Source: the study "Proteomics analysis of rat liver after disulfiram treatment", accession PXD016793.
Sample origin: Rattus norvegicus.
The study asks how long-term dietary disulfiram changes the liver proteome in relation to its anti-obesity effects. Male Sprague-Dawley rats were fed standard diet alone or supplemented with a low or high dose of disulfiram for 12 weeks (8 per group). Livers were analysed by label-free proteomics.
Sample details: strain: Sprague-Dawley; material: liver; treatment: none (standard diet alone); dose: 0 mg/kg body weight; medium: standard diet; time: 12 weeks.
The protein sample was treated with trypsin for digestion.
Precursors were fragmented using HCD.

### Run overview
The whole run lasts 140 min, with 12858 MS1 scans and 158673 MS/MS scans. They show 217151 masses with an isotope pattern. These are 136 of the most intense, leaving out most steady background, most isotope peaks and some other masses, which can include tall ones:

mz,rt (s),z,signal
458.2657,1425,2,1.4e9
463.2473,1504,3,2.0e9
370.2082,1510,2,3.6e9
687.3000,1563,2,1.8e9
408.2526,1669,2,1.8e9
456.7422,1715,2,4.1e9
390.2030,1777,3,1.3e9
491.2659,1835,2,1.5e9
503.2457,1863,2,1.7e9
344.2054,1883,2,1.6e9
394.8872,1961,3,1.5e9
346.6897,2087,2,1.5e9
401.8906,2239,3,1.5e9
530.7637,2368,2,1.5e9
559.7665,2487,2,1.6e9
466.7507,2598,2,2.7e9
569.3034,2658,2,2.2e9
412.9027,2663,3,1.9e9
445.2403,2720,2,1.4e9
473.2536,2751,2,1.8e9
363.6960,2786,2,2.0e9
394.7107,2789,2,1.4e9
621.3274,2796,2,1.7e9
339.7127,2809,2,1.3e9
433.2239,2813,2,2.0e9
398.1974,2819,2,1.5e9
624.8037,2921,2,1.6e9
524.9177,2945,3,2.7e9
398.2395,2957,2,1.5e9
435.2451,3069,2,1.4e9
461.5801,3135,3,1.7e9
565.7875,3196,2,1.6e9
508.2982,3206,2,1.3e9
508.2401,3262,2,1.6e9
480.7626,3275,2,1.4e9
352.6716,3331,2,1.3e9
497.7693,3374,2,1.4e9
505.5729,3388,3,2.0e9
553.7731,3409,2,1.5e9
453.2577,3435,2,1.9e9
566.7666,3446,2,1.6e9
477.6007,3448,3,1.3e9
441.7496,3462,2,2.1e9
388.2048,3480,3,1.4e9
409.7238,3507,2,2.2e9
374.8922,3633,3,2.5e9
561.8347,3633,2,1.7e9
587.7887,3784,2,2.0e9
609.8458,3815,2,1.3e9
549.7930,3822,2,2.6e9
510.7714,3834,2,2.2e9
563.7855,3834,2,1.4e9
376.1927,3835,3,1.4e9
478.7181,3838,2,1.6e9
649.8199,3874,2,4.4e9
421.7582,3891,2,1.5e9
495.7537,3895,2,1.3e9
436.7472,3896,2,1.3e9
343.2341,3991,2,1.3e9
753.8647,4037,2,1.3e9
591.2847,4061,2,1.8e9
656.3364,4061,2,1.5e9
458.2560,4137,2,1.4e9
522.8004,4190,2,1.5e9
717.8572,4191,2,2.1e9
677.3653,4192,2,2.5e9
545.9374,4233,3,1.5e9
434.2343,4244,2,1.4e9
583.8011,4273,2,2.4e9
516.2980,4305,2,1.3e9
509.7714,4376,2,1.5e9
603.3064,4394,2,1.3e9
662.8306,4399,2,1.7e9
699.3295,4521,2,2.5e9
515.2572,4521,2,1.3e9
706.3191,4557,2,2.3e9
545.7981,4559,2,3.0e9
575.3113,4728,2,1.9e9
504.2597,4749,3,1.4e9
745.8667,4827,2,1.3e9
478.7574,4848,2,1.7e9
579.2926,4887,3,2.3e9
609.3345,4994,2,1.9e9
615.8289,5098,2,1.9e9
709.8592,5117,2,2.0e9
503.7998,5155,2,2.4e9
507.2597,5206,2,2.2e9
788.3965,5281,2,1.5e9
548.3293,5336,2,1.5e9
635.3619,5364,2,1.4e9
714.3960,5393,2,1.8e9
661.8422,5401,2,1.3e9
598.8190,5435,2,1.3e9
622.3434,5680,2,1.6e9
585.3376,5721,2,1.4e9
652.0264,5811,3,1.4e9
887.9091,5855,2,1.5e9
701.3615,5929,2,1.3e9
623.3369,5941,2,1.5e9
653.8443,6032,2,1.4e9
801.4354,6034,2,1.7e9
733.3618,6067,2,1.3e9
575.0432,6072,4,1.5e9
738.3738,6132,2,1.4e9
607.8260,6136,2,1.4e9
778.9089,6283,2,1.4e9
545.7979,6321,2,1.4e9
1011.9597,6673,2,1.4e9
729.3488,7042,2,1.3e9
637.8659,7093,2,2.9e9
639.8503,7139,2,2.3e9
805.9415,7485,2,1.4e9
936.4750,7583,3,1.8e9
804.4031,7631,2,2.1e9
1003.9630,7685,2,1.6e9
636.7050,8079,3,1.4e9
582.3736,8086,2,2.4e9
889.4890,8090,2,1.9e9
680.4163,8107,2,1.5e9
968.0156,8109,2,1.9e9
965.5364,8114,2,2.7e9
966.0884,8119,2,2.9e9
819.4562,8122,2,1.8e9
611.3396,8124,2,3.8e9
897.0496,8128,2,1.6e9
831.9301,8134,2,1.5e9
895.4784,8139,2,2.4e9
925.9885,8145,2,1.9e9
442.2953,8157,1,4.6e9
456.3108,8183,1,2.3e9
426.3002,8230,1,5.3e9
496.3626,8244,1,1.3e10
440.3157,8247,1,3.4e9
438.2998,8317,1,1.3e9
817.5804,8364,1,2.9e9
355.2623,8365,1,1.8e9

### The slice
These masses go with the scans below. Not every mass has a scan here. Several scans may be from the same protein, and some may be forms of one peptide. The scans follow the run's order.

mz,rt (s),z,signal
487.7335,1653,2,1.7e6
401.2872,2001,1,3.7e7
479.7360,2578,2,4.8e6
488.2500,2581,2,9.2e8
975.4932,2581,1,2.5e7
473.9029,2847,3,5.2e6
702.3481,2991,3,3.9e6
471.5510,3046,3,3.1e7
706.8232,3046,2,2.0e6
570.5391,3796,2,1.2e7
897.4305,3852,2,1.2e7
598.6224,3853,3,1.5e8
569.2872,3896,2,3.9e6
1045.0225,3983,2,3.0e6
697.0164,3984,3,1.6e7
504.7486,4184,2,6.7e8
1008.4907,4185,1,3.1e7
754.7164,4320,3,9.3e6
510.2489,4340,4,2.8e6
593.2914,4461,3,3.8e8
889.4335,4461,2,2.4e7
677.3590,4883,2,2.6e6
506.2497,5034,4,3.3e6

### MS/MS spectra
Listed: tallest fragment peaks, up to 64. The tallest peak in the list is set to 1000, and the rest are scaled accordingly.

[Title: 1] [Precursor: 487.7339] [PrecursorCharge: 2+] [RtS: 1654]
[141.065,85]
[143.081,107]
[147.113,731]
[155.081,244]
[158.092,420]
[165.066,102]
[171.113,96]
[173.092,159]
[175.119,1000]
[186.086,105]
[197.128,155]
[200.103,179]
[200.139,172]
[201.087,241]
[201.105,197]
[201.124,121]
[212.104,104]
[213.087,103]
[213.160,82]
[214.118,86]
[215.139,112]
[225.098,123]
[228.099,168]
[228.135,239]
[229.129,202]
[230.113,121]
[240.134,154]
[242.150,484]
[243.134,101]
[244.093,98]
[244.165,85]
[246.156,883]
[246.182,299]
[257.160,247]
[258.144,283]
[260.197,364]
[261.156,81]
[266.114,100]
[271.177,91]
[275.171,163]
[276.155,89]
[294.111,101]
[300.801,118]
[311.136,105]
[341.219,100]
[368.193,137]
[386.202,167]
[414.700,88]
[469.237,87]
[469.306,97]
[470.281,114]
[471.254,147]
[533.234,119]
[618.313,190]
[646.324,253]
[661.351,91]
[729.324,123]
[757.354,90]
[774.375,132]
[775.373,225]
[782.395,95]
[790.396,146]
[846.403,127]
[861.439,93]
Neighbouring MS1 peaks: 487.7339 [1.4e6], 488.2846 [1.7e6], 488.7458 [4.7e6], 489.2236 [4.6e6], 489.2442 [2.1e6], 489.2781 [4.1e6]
Peak identities: y1 +K at 147.113 | y2 +Q at 275.171 | y3 +Q[Ammonia-loss] at 386.202 | y4 +M[Oxidation] at 533.234 | y5 +L at 646.324 | y6 +E at 775.373 | y7 +A at 846.403 | b3 +GAA at 200.103 | y2-H2O at 257.160 | y2-NH3 at 258.144 | y3-H2O at 368.193 | y4-CH4SO at 469.237 | y6-H2O at 757.354 | y7-H2O^2 at 414.700 | b4-H2O at 311.136
Call: GAAELM[Oxidation]Q[Ammonia-loss]QK
Confidence: leaning, 70%

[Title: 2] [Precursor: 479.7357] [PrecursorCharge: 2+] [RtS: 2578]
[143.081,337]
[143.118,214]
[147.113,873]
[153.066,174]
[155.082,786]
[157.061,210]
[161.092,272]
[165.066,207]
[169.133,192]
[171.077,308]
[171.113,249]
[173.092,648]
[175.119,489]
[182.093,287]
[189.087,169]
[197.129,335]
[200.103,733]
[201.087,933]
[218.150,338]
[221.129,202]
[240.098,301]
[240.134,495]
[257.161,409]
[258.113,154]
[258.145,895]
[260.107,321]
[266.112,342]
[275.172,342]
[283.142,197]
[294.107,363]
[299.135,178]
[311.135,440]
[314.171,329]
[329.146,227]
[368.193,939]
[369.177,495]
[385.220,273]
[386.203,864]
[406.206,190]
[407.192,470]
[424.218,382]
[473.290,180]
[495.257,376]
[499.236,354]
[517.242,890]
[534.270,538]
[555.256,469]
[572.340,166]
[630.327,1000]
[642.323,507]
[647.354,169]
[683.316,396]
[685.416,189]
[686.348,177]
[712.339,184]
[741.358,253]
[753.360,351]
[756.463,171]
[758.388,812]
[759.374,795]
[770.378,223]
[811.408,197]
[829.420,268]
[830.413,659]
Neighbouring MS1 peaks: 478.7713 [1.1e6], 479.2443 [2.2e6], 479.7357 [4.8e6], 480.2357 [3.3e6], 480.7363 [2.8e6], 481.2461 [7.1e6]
Peak identities: none
Call: not identified

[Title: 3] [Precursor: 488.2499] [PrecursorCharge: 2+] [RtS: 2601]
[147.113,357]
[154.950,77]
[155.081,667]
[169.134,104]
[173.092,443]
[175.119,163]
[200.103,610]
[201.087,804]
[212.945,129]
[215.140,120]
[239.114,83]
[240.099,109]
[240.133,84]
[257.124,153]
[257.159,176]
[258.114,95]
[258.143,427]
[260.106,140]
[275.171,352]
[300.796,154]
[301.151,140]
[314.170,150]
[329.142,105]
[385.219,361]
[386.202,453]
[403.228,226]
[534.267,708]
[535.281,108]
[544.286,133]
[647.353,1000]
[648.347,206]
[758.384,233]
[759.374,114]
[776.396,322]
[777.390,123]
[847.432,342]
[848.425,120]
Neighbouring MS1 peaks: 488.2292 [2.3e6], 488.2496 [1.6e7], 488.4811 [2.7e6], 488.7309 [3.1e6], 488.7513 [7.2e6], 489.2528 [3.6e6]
Peak identities: y1 +K at 147.113 | y2 +Q at 275.171 | y3 +Q at 403.228 | y4 +M at 534.267 | y5 +L at 647.353 | y6 +E at 776.396 | y7 +A at 847.432 | b3 +GAA at 200.103 | b4 +E at 329.142 | y2-H2O at 257.159 | y2-NH3 at 258.143 | y3-H2O at 385.219 | y3-NH3 at 386.202 | y6-H2O at 758.384 | y6-NH3 at 759.374 | a4 at 301.151 | internal-AE-CO at 173.092 | internal-AE at 201.087 | internal-QQ at 257.124 | internal-MQ at 260.106 | internal-AEL at 314.170
Call: GAAELMQQK
Confidence: confident, 99%

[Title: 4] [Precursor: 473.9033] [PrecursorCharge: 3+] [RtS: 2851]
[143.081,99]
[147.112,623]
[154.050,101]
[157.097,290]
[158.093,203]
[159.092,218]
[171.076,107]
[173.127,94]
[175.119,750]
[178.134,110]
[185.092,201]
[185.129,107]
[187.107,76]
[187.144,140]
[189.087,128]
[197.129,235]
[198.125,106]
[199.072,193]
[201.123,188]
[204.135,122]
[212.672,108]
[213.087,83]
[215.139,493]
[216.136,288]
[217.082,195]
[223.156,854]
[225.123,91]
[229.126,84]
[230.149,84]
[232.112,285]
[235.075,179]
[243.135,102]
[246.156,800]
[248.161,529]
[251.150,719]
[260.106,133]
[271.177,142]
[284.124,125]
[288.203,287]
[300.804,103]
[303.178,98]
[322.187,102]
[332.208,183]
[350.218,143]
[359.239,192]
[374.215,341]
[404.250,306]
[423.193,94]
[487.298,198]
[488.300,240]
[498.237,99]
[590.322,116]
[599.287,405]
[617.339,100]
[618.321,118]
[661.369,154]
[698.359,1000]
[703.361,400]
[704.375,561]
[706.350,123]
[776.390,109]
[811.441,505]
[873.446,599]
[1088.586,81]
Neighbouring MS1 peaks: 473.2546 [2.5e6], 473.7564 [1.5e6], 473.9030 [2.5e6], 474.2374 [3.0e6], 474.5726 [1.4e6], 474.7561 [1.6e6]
Peak identities: y1 +K at 147.112 | y2 +T at 248.161 | y4 +GV at 404.250 | y5 +W at 590.322 | y6 +A at 661.369 | y7 +D at 776.390 | y8 +P at 873.446 | y10 +SK at 1088.586 | b2 +PS at 185.092 | y2-H2O at 230.149 | y6-H2O^2 at 322.187 | a2 at 157.097 | internal-PDA at 284.124 | W immonium at 159.092
Call: PSM[Oxidation]SKPDAWGVTK
Confidence: confident, 99%

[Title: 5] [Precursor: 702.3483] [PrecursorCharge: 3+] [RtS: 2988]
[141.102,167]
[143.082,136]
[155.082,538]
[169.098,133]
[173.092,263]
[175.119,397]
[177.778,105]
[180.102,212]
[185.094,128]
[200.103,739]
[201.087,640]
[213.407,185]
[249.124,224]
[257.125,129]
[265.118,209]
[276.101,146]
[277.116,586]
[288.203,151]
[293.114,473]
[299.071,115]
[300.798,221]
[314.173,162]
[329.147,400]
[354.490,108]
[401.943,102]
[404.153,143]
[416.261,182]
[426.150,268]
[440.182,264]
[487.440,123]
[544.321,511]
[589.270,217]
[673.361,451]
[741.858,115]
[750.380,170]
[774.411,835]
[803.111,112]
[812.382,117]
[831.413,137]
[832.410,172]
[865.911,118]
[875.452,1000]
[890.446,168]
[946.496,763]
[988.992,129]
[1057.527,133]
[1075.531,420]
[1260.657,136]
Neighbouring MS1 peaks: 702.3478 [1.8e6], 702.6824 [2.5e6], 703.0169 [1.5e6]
Peak identities: y1 +R at 175.119 | y2 +L at 288.203 | y3 +Q at 416.261 | y4 +Q at 544.321 | y5 +E at 673.361 | y6 +T at 774.411 | y7 +T at 875.452 | y8 +A at 946.496 | y9 +E at 1075.531 | y10 +K[Carbamidomethyl] at 1260.657 | y13^2 +M[Oxidation]QQ at 832.410 | y16^2 +AEL at 988.992 | b3 +GAA at 200.103 | b4 +E at 329.147 | b6 +LM[Oxidation] at 589.270 | y9-H2O at 1057.527 | y12-NH3^2 at 750.380 | internal-AA at 143.082 | internal-AT-H2O at 155.082 | internal-AT at 173.092 | internal-AE at 201.087 | internal-QQ at 257.125 | internal-M[Oxidation]Q at 276.101 | internal-AEL at 314.173
Call: GAAELM[Oxidation]QQK[Carbamidomethyl]EATTEQQLR
Confidence: fairly confident, 90%

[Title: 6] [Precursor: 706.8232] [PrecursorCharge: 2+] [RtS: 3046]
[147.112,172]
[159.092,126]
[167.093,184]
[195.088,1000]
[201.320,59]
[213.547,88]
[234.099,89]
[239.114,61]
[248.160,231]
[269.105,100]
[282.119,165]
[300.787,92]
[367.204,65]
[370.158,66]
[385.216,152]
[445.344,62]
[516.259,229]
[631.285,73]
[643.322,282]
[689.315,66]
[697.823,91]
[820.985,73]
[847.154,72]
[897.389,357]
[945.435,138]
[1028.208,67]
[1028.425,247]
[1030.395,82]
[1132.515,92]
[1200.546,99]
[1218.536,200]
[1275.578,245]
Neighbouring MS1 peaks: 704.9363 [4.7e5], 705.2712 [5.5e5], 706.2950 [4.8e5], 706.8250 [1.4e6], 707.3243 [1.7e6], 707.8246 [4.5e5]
Peak identities: y1 +K at 147.112 | y2 +T at 248.160 | y3 +H at 385.216 | y4 +M at 516.259 | y5 +D at 631.285 | y9 at 945.435 | y12 +GSW at 1275.578 | b2 +HG at 195.088 | b3 +S at 282.119 | b9 at 897.389 | b10 +M at 1028.425 | y3-H2O at 367.204 | y11-H2O at 1200.546 | a2 at 167.093 | precursor-H2O^2 at 697.823 | internal-HT at 239.114 | internal-MH at 269.105 | W immonium at 159.092
Call: HGSWGSGLDMHTK
Confidence: confident, 99%

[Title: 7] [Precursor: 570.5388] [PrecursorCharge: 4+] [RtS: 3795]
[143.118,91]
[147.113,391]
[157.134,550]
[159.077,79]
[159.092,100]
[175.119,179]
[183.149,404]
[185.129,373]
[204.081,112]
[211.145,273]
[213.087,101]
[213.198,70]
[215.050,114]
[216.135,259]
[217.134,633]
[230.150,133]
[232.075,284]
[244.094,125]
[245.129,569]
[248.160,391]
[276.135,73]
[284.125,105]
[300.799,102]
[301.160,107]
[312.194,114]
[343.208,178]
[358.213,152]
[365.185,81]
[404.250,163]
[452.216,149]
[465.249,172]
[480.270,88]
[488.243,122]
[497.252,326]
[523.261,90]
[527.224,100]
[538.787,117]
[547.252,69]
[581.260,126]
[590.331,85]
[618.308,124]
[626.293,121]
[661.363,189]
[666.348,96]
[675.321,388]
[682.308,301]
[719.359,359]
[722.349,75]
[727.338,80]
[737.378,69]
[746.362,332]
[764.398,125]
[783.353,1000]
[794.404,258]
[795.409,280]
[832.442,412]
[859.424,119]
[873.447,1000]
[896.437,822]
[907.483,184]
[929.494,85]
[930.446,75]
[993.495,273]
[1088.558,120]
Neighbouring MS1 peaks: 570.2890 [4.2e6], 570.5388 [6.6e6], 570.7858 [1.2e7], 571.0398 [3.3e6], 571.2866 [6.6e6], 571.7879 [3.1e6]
Peak identities: y1 +K at 147.113 | y2 +T at 248.160 | y4 +GV at 404.250 | y5 +W at 590.331 | y6 +A at 661.363 | y8 +PD at 873.447 | y11^2 +M[Oxidation]SK at 618.308 | y20^3 at 722.349 | b2 +IA at 185.129 | y2-H2O at 230.150 | a2 at 157.134 | internal-PDA at 284.125 | internal-SGR at 301.160 | internal-PDAWG at 527.224 | internal-PSM[Oxidation]SK at 547.252 | internal-PDAWGV at 626.293 | W immonium at 159.092
Call: IASGRPYNPSM[Oxidation]SKPDAWGVTK as its M+1 isotope
Confidence: confident, 98%

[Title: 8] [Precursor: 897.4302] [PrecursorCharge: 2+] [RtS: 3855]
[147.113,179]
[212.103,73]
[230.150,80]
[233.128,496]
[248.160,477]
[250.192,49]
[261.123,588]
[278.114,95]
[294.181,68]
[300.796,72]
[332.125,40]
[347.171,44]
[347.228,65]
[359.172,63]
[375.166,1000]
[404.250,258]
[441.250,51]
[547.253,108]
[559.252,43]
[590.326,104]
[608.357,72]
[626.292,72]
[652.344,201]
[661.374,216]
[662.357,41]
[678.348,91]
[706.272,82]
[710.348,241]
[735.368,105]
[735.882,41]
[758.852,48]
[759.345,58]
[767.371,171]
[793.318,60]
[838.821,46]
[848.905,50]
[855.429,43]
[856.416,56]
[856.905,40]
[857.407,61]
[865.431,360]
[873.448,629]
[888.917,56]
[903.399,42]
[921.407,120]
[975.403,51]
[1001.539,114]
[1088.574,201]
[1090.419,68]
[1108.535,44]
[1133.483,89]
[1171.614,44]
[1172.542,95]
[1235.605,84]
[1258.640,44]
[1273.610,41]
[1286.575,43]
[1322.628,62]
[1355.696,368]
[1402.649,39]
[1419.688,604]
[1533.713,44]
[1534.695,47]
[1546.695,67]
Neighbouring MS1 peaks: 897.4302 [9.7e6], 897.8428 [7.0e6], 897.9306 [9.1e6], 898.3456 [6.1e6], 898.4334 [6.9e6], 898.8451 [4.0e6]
Against scan 4, this peptide measures about 374.16 Da heavier. Shared peaks include that scan's y1, y2, y4, y5, y6, y8 and y10. Moved by the same mass: scan 4's b2 to 559.252 (b5 here).
Peak identities: y1 +K at 147.113 | y2 +T at 248.160 | y3 +V at 347.228 | y4 +G at 404.250 | y5 +W at 590.326 | y6 +A at 661.374 | y8 +PD at 873.448 | y9 +K at 1001.539 | y10 +S at 1088.574 | y11 +M[Oxidation] at 1235.605 | y12 +S at 1322.628 | y13 +P at 1419.688 | y13^2 at 710.348 | y14^2 +N at 767.371 | y15^2 +Y at 848.905 | b2 +PY at 261.123 | b3 +N at 375.166 | b5 +PS at 559.252 | b7 +M[Oxidation]S at 793.318 | b8 +K at 921.407 | b10 +PD at 1133.483 | b14 at 1546.695 | y2-H2O at 230.150 | y8-H2O at 855.429 | y8-NH3 at 856.416 | y11-CH4SO at 1171.614 | y12-CH4SO at 1258.640 | y13-CH4SO at 1355.696 | y13-NH3 at 1402.649 | y13-CH4SO^2 at 678.348 | y14-CH4SO^2 at 735.368 | y14-NH3^2 at 758.852 | b8-H2O at 903.399 | a2 at 233.128 | a3 at 347.171 | precursor-CH4SO^2 at 865.431 | precursor-NH3^2 at 888.917 | internal-NP at 212.103 | internal-YN at 278.114 | internal-PSM[Oxidation] at 332.125 | internal-PSM[Oxidation]SK at 547.253 | internal-PDAWGV at 626.292
Call: PYNPSM[Oxidation]SKPDAWGVTK
Confidence: confident, 99%

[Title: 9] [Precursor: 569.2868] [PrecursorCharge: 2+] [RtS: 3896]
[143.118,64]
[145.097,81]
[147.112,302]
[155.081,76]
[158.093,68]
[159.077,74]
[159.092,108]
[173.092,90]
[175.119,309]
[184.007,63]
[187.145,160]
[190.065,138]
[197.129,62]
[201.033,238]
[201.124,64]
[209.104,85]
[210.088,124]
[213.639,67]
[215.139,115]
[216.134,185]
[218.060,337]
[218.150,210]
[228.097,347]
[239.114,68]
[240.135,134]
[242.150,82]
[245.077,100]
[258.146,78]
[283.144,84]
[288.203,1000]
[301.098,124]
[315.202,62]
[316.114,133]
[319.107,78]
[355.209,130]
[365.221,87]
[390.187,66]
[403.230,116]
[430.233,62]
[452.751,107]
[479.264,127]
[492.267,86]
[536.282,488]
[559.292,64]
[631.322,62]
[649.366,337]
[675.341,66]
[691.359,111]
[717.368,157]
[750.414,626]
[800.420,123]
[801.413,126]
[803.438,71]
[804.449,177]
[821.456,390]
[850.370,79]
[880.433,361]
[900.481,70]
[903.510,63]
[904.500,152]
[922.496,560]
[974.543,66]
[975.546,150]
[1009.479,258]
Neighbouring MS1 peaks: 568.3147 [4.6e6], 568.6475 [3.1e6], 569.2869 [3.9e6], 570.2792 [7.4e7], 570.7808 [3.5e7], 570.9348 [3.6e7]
Peak identities: y1 +R at 175.119 | y2 +L at 288.203 | y3 +N[Deamidated] at 403.230 | y5 +WQ at 717.368 | y6 +Y at 880.433 | y7 +E at 1009.479 | b2 +KE at 258.146 | b6 at 850.370 | y1-NH3 at 158.093 | b2-H2O at 240.135 | W immonium at 159.092
Call: KEYWQN[Deamidated]LR
Confidence: confident, 99%

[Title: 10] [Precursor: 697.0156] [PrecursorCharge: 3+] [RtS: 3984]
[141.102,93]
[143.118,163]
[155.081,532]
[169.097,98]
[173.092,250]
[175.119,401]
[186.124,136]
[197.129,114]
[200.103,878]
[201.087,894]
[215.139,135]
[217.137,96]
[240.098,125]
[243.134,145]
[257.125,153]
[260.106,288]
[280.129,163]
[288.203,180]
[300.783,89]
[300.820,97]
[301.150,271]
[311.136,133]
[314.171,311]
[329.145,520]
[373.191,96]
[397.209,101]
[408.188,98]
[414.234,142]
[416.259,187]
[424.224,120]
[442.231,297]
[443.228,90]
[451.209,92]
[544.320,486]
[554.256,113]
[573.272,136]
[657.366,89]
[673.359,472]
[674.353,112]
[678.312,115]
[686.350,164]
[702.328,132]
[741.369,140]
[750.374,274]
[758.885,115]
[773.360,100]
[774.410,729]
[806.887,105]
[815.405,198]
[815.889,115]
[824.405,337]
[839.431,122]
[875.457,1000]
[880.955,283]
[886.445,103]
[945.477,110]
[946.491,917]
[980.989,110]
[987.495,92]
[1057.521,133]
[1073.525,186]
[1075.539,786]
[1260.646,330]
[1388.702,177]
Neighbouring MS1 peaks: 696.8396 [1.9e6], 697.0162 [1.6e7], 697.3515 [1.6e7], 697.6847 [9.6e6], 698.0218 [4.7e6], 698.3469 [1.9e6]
Against scan 5, the neutral mass is about 16.00 Da lighter. Shared peaks include that scan's y3, y4, y5, y6, y7, y8, y9 and y10. Shifted by that mass, divided by the ion's charge: scan 5's b6 to 573.272, y13^2 to 824.405, y16^2 to 980.989.
Peak identities: y1 +R at 175.119 | y2 +L at 288.203 | y3 +Q at 416.259 | y4 +Q at 544.320 | y5 +E at 673.359 | y6 +T at 774.410 | y7 +T at 875.457 | y8 +A at 946.491 | y9 +E at 1075.539 | y10 +K[Carbamidomethyl] at 1260.646 | y11 +Q at 1388.702 | y12^2 +Q at 758.885 | y13^2 +M at 824.405 | y14^2 +L at 880.955 | y15^2 +E at 945.477 | y16^2 +A at 980.989 | b3 +GAA at 200.103 | b4 +E at 329.145 | b5 +L at 442.231 | b6 +M at 573.272 | b14^2 at 773.360 | y9-H2O at 1057.521 | y11-NH3^2 at 686.350 | y12-NH3^2 at 750.374 | y13-H2O^2 at 815.405 | y13-NH3^2 at 815.889 | b4-H2O at 311.136 | b5-H2O at 424.224 | a4 at 301.150 | a5 at 414.234 | internal-AT-H2O at 155.081 | internal-AT at 173.092 | internal-AE at 201.087 | internal-EL-CO at 215.139 | internal-EL at 243.134 | internal-QQ at 257.125 | internal-MQ at 260.106 | internal-AEL at 314.171 | internal-LMQ at 373.191
Call: GAAELMQQK[Carbamidomethyl]EATTEQQLR
Confidence: fairly confident, 90%

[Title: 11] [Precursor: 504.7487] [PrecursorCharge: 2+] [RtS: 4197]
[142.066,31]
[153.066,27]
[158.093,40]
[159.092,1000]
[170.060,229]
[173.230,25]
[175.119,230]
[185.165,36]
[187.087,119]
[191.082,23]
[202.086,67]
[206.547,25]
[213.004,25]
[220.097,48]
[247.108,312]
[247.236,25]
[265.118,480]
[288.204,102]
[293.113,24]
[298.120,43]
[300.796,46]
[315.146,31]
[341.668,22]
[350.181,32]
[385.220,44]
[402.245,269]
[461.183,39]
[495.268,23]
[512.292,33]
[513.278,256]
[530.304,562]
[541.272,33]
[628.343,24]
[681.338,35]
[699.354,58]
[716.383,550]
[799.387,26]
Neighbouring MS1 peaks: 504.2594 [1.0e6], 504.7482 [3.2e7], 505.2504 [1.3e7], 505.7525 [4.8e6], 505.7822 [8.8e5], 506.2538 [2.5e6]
Peak identities: y1 +R at 175.119 | y2 +L at 288.204 | y3 +N at 402.245 | y4 +Q at 530.304 | y5 +W at 716.383 | b2 +EY at 293.113 | y1-NH3 at 158.093 | y3-NH3 at 385.220 | y4-H2O at 512.292 | y4-NH3 at 513.278 | y5-NH3 at 699.354 | y5-NH3^2 at 350.181 | b3-H2O at 461.183 | a2 at 265.118 | internal-WQ at 315.146 | W immonium at 159.092
Call: EYWQNLR
Confidence: confident, 99%

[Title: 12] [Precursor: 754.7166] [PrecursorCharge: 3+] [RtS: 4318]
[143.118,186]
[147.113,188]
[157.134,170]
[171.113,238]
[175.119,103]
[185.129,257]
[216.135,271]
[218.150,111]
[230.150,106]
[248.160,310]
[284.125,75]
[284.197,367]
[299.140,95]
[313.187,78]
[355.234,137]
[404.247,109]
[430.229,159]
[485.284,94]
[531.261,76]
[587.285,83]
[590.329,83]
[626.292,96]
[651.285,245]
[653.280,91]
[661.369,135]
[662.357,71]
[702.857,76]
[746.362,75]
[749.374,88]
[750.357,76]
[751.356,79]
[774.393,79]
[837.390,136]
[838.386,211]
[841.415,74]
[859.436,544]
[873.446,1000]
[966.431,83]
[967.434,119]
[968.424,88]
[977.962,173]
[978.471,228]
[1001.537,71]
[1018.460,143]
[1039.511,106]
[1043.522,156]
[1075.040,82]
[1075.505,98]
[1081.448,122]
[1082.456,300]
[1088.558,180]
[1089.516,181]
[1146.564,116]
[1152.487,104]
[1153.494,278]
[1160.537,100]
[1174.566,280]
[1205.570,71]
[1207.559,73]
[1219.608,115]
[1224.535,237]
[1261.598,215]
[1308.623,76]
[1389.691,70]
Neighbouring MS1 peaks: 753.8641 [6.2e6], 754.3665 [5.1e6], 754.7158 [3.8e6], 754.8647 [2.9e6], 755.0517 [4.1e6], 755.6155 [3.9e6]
Against scan 8, this peptide measures about 468.28 Da heavier. Recurring here: that scan's y1, y2, y4, y5, y6, y8, y9 and y10. Shifted by that mass: that scan's b7 to 1261.598 (b12 here), b8 to 1389.691 (b13 here).
Peak identities: y1 +K at 147.113 | y2 +T at 248.160 | y4 +GV at 404.247 | y5 +W at 590.329 | y6 +A at 661.369 | y8 +PD at 873.446 | y9 +K at 1001.537 | y10 +S at 1088.558 | y11 +M at 1219.608 | y19^2 at 1039.511 | y20^2 +A at 1075.040 | b2 +IA at 185.129 | b5 +SGR at 485.284 | b8 +PYN at 859.436 | b8^2 at 430.229 | b10 +PS at 1043.522 | b11 +M at 1174.566 | b12 +S at 1261.598 | b13 +K at 1389.691 | y2-H2O at 230.150 | y14-H2O^2 at 750.357 | a2 at 157.134 | a11 at 1146.564 | internal-SK at 216.135 | internal-PDA at 284.125 | internal-SKP at 313.187 | internal-PSMSK at 531.261 | internal-PDAWGV at 626.292
Call: IASGRPYNPSMSKPDAWGVTK
Confidence: confident, 99%
Probably co-isolated: GILAADESVGTM[Oxidation]GNR (2+, m/z 753.86): b2 at 171.113 | y1 at 175.119 | b3 at 284.197 | b4 at 355.234 | y6 at 651.285 | y8 at 837.390 | y9 at 966.431 | y11 at 1152.487

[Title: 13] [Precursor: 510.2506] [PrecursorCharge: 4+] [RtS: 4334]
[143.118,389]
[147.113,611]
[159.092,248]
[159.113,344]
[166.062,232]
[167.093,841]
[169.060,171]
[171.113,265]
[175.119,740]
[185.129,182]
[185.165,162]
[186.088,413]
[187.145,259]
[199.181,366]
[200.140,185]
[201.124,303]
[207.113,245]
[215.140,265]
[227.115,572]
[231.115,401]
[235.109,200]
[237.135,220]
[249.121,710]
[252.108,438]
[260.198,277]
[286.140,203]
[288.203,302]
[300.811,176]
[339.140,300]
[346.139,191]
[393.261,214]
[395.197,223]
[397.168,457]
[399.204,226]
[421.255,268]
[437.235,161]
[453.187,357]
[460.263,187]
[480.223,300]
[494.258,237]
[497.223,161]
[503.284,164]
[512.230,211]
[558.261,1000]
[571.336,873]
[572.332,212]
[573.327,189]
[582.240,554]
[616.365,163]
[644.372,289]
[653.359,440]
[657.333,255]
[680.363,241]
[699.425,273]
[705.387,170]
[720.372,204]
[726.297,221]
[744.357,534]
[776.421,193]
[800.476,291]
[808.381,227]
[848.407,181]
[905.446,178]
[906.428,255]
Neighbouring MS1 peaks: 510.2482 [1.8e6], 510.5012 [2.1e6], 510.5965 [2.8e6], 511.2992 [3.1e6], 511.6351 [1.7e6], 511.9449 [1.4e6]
Peak identities: y1 +R at 175.119 | y2 +I at 288.203 | y4 +PW at 571.336 | y5 +K at 699.425 | y6 +T at 800.476 | b2 +H[Carbamidomethyl]G at 252.108 | b3 +S at 339.140 | b5 +WG at 582.240 | b7 +SG at 726.297 | y7-H2O^2 at 460.263 | a1 at 167.093 | internal-GLD at 286.140 | W immonium at 159.092
Call: H[Carbamidomethyl]GSWGSGLDM[Oxidation]HTKPWIR
Confidence: tentative, 50%
Close rivals: [Carbamidomethyl]-HGSWGSGLDM[Oxidation]HTKPWIR - doubtful, 20%

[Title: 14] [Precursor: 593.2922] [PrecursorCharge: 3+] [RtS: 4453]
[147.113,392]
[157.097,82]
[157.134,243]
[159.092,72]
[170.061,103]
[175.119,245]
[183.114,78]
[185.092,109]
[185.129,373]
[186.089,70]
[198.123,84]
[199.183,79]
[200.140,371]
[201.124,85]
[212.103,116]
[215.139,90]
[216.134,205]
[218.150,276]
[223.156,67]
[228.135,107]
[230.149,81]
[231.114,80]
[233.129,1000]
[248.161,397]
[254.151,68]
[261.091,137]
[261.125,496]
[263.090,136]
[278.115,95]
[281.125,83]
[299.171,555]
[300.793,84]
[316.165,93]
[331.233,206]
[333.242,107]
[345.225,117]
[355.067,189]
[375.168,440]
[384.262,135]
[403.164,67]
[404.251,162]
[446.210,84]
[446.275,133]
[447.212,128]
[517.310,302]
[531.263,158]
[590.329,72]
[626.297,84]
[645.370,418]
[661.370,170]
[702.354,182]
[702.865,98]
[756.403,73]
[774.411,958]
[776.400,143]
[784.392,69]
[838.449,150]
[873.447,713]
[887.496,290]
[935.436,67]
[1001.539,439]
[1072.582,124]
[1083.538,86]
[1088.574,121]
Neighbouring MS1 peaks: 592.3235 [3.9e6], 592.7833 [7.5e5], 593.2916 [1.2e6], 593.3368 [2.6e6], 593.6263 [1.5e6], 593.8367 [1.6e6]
Against scan 8, the neutral mass is about 15.99 Da lighter. Shared peaks include that scan's y1, y2, y4, y5, y6, y8, y9 and y10. Shifted by that mass, divided by the ion's charge: that scan's y13^2 to 702.354.
Peak identities: y1 +K at 147.113 | y2 +T at 248.161 | y4 +GV at 404.251 | y5 +W at 590.329 | y6 +A at 661.370 | y7 +D at 776.400 | y8 +P at 873.447 | y9 +K at 1001.539 | y10 +S at 1088.574 | y13^2 +PSM at 702.354 | b2 +PY at 261.125 | b3 +N at 375.168 | y2-H2O at 230.149 | a2 at 233.129 | internal-PSMS at 403.164 | internal-PSMSK at 531.263 | internal-PDAWGV at 626.297 | W immonium at 159.092
Call: PYNPSMSKPDAWGVTK
Confidence: confident, 99%

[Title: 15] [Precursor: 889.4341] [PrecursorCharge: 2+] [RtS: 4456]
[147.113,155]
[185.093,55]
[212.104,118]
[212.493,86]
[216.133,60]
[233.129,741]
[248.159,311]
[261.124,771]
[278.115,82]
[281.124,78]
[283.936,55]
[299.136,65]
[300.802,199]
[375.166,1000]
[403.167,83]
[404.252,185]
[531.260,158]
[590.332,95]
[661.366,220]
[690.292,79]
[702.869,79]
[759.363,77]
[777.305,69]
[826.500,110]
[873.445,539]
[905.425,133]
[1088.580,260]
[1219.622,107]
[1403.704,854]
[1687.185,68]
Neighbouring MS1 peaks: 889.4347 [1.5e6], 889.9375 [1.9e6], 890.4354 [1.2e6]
Same neutral mass as scan 14, in a different charge state and at about the same time. Shared peaks include that scan's b3, y1, y2, y4, y5, y6, y8 and y10.
Peak identities: y1 +K at 147.113 | y2 +T at 248.159 | y4 +GV at 404.252 | y5 +W at 590.332 | y6 +A at 661.366 | y8 +PD at 873.445 | y10 +SK at 1088.580 | y11 +M at 1219.622 | y13 +PS at 1403.704 | y14^2 +N at 759.363 | b2 +PY at 261.124 | b3 +N at 375.166 | b6 +PSM at 690.292 | b8 +SK at 905.425 | a2 at 233.129 | internal-PS at 185.093 | internal-NP at 212.104 | internal-SK at 216.133 | internal-YN at 278.115 | internal-NPS-H2O at 281.124 | internal-NPS at 299.136 | internal-PSMS at 403.167 | internal-PSMSK at 531.260
Call: PYNPSMSKPDAWGVTK
Confidence: confident, 99%

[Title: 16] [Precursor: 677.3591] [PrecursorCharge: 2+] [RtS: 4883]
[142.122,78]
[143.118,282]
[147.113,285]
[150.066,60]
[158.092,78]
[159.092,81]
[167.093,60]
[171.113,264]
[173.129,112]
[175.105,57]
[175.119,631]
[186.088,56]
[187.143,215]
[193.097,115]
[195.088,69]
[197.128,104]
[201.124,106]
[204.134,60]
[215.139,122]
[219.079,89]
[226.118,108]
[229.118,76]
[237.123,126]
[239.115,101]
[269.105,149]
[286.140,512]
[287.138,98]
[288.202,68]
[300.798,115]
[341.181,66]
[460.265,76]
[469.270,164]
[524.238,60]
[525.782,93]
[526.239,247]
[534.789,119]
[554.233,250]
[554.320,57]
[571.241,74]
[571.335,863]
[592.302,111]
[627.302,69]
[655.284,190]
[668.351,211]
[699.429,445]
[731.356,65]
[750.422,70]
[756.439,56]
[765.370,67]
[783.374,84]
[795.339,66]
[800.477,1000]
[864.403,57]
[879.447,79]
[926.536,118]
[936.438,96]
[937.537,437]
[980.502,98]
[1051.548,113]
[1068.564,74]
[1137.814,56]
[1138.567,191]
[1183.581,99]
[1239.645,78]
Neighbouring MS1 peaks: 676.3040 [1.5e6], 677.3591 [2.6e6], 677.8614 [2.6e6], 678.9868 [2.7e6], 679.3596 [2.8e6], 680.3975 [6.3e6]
Peak identities: y1 +R at 175.119 | y2 +I at 288.202 | y4 +PW at 571.335 | y5 +K at 699.429 | y6 +T at 800.477 | y7 +H at 937.537 | y7^2 at 469.270 | y8 +M at 1068.564 | y8^2 at 534.789 | y9 +D at 1183.581 | y9^2 at 592.302 | b2 +GL at 171.113 | b3 +D at 286.140 | b5 +MH at 554.233 | b6 +T at 655.284 | b7 +K at 783.374 | y1-NH3 at 158.092 | y7-H2O^2 at 460.265 | y8-NH3 at 1051.548 | y8-H2O^2 at 525.782 | b7-H2O at 765.370 | a2 at 143.118 | a5 at 526.239 | precursor-H2O^2 at 668.351 | internal-LD-CO at 201.124 | internal-LD at 229.118 | internal-HT at 239.115 | internal-MH at 269.105 | W immonium at 159.092
Call: GLDMHTKPWIR
Confidence: confident, 99%

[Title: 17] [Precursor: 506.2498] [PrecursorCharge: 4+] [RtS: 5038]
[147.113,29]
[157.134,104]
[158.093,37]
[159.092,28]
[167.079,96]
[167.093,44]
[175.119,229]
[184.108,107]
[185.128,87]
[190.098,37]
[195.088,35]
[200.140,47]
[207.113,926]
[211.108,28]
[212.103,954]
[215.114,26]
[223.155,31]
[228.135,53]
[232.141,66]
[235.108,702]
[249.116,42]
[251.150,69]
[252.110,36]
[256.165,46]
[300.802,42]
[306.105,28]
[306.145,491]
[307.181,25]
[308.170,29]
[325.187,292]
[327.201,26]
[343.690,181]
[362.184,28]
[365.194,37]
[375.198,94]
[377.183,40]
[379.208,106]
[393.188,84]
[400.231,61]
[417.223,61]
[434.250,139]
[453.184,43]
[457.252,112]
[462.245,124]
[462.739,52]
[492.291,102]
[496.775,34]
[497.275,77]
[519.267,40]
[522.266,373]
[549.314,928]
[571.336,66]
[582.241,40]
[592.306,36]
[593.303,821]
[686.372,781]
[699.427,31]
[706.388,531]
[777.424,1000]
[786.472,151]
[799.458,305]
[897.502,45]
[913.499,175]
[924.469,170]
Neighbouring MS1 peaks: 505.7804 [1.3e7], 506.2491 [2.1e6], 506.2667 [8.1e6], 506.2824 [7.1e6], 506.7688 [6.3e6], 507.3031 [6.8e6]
Peak identities: y1 +R at 175.119 | y4 +PWI at 571.336 | y5 +K at 699.427 | y9^2 at 592.306 | b1 +[Carbamidomethyl]-H at 195.088 | b2 +G at 252.110 | b5 +SWG at 582.241 | y1-NH3 at 158.093 | y3-NH3 at 457.252 | a1 at 167.093 | W immonium at 159.092
Call: [Carbamidomethyl]-HGSWGSGLDMHTKPWIR
Confidence: doubtful, 20%
Close rivals: H[Carbamidomethyl]GSWGSGLDMHTKPWIR - doubtful, 20%

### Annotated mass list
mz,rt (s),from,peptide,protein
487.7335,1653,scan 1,GAAELM[Oxidation]Q[Ammonia-loss]QK (uncertain),"Bhmt, if the peptide is right"
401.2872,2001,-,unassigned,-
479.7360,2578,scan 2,unassigned,-
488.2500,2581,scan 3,GAAELMQQK,Bhmt
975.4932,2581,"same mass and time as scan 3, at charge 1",GAAELMQQK,Bhmt
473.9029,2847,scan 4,PSM[Oxidation]SKPDAWGVTK,Bhmt
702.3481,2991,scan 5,GAAELM[Oxidation]QQK[Carbamidomethyl]EATTEQQLR,Bhmt
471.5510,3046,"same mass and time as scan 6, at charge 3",HGSWGSGLDMHTK,Bhmt
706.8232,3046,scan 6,HGSWGSGLDMHTK,Bhmt
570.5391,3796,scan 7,IASGRPYNPSM[Oxidation]SKPDAWGVTK as its M+1 isotope,Bhmt
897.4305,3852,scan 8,PYNPSM[Oxidation]SKPDAWGVTK,Bhmt
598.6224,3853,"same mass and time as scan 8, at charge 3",PYNPSM[Oxidation]SKPDAWGVTK,Bhmt
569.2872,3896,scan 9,KEYWQN[Deamidated]LR,Bhmt
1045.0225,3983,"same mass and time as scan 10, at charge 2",GAAELMQQK[Carbamidomethyl]EATTEQQLR,Bhmt
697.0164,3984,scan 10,GAAELMQQK[Carbamidomethyl]EATTEQQLR,Bhmt
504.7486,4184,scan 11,EYWQNLR,Bhmt
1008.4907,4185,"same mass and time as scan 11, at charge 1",EYWQNLR,Bhmt
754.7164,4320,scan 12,IASGRPYNPSMSKPDAWGVTK,Bhmt
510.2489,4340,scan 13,H[Carbamidomethyl]GSWGSGLDM[Oxidation]HTKPWIR (uncertain),"Bhmt, if the peptide is right"
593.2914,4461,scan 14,PYNPSMSKPDAWGVTK,Bhmt
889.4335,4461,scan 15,PYNPSMSKPDAWGVTK,Bhmt
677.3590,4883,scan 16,GLDMHTKPWIR,Bhmt (or a close relative)
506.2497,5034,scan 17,[Carbamidomethyl]-HGSWGSGLDMHTKPWIR (only a guess),"Bhmt, if the peptide is right"

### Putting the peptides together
- Scans 3, 4, 5, 6, 7, 8, 9, 10, 11, 12, 14, 15 and 16: 9 peptides of Betaine--homocysteine S-methyltransferase 1 (Bhmt, O09171). These scans cover residues 328-344 and 349-395 of its 407 residues. 1 of the peptides could also come from a close relative. Scans 1, 13 and 17 may belong here too.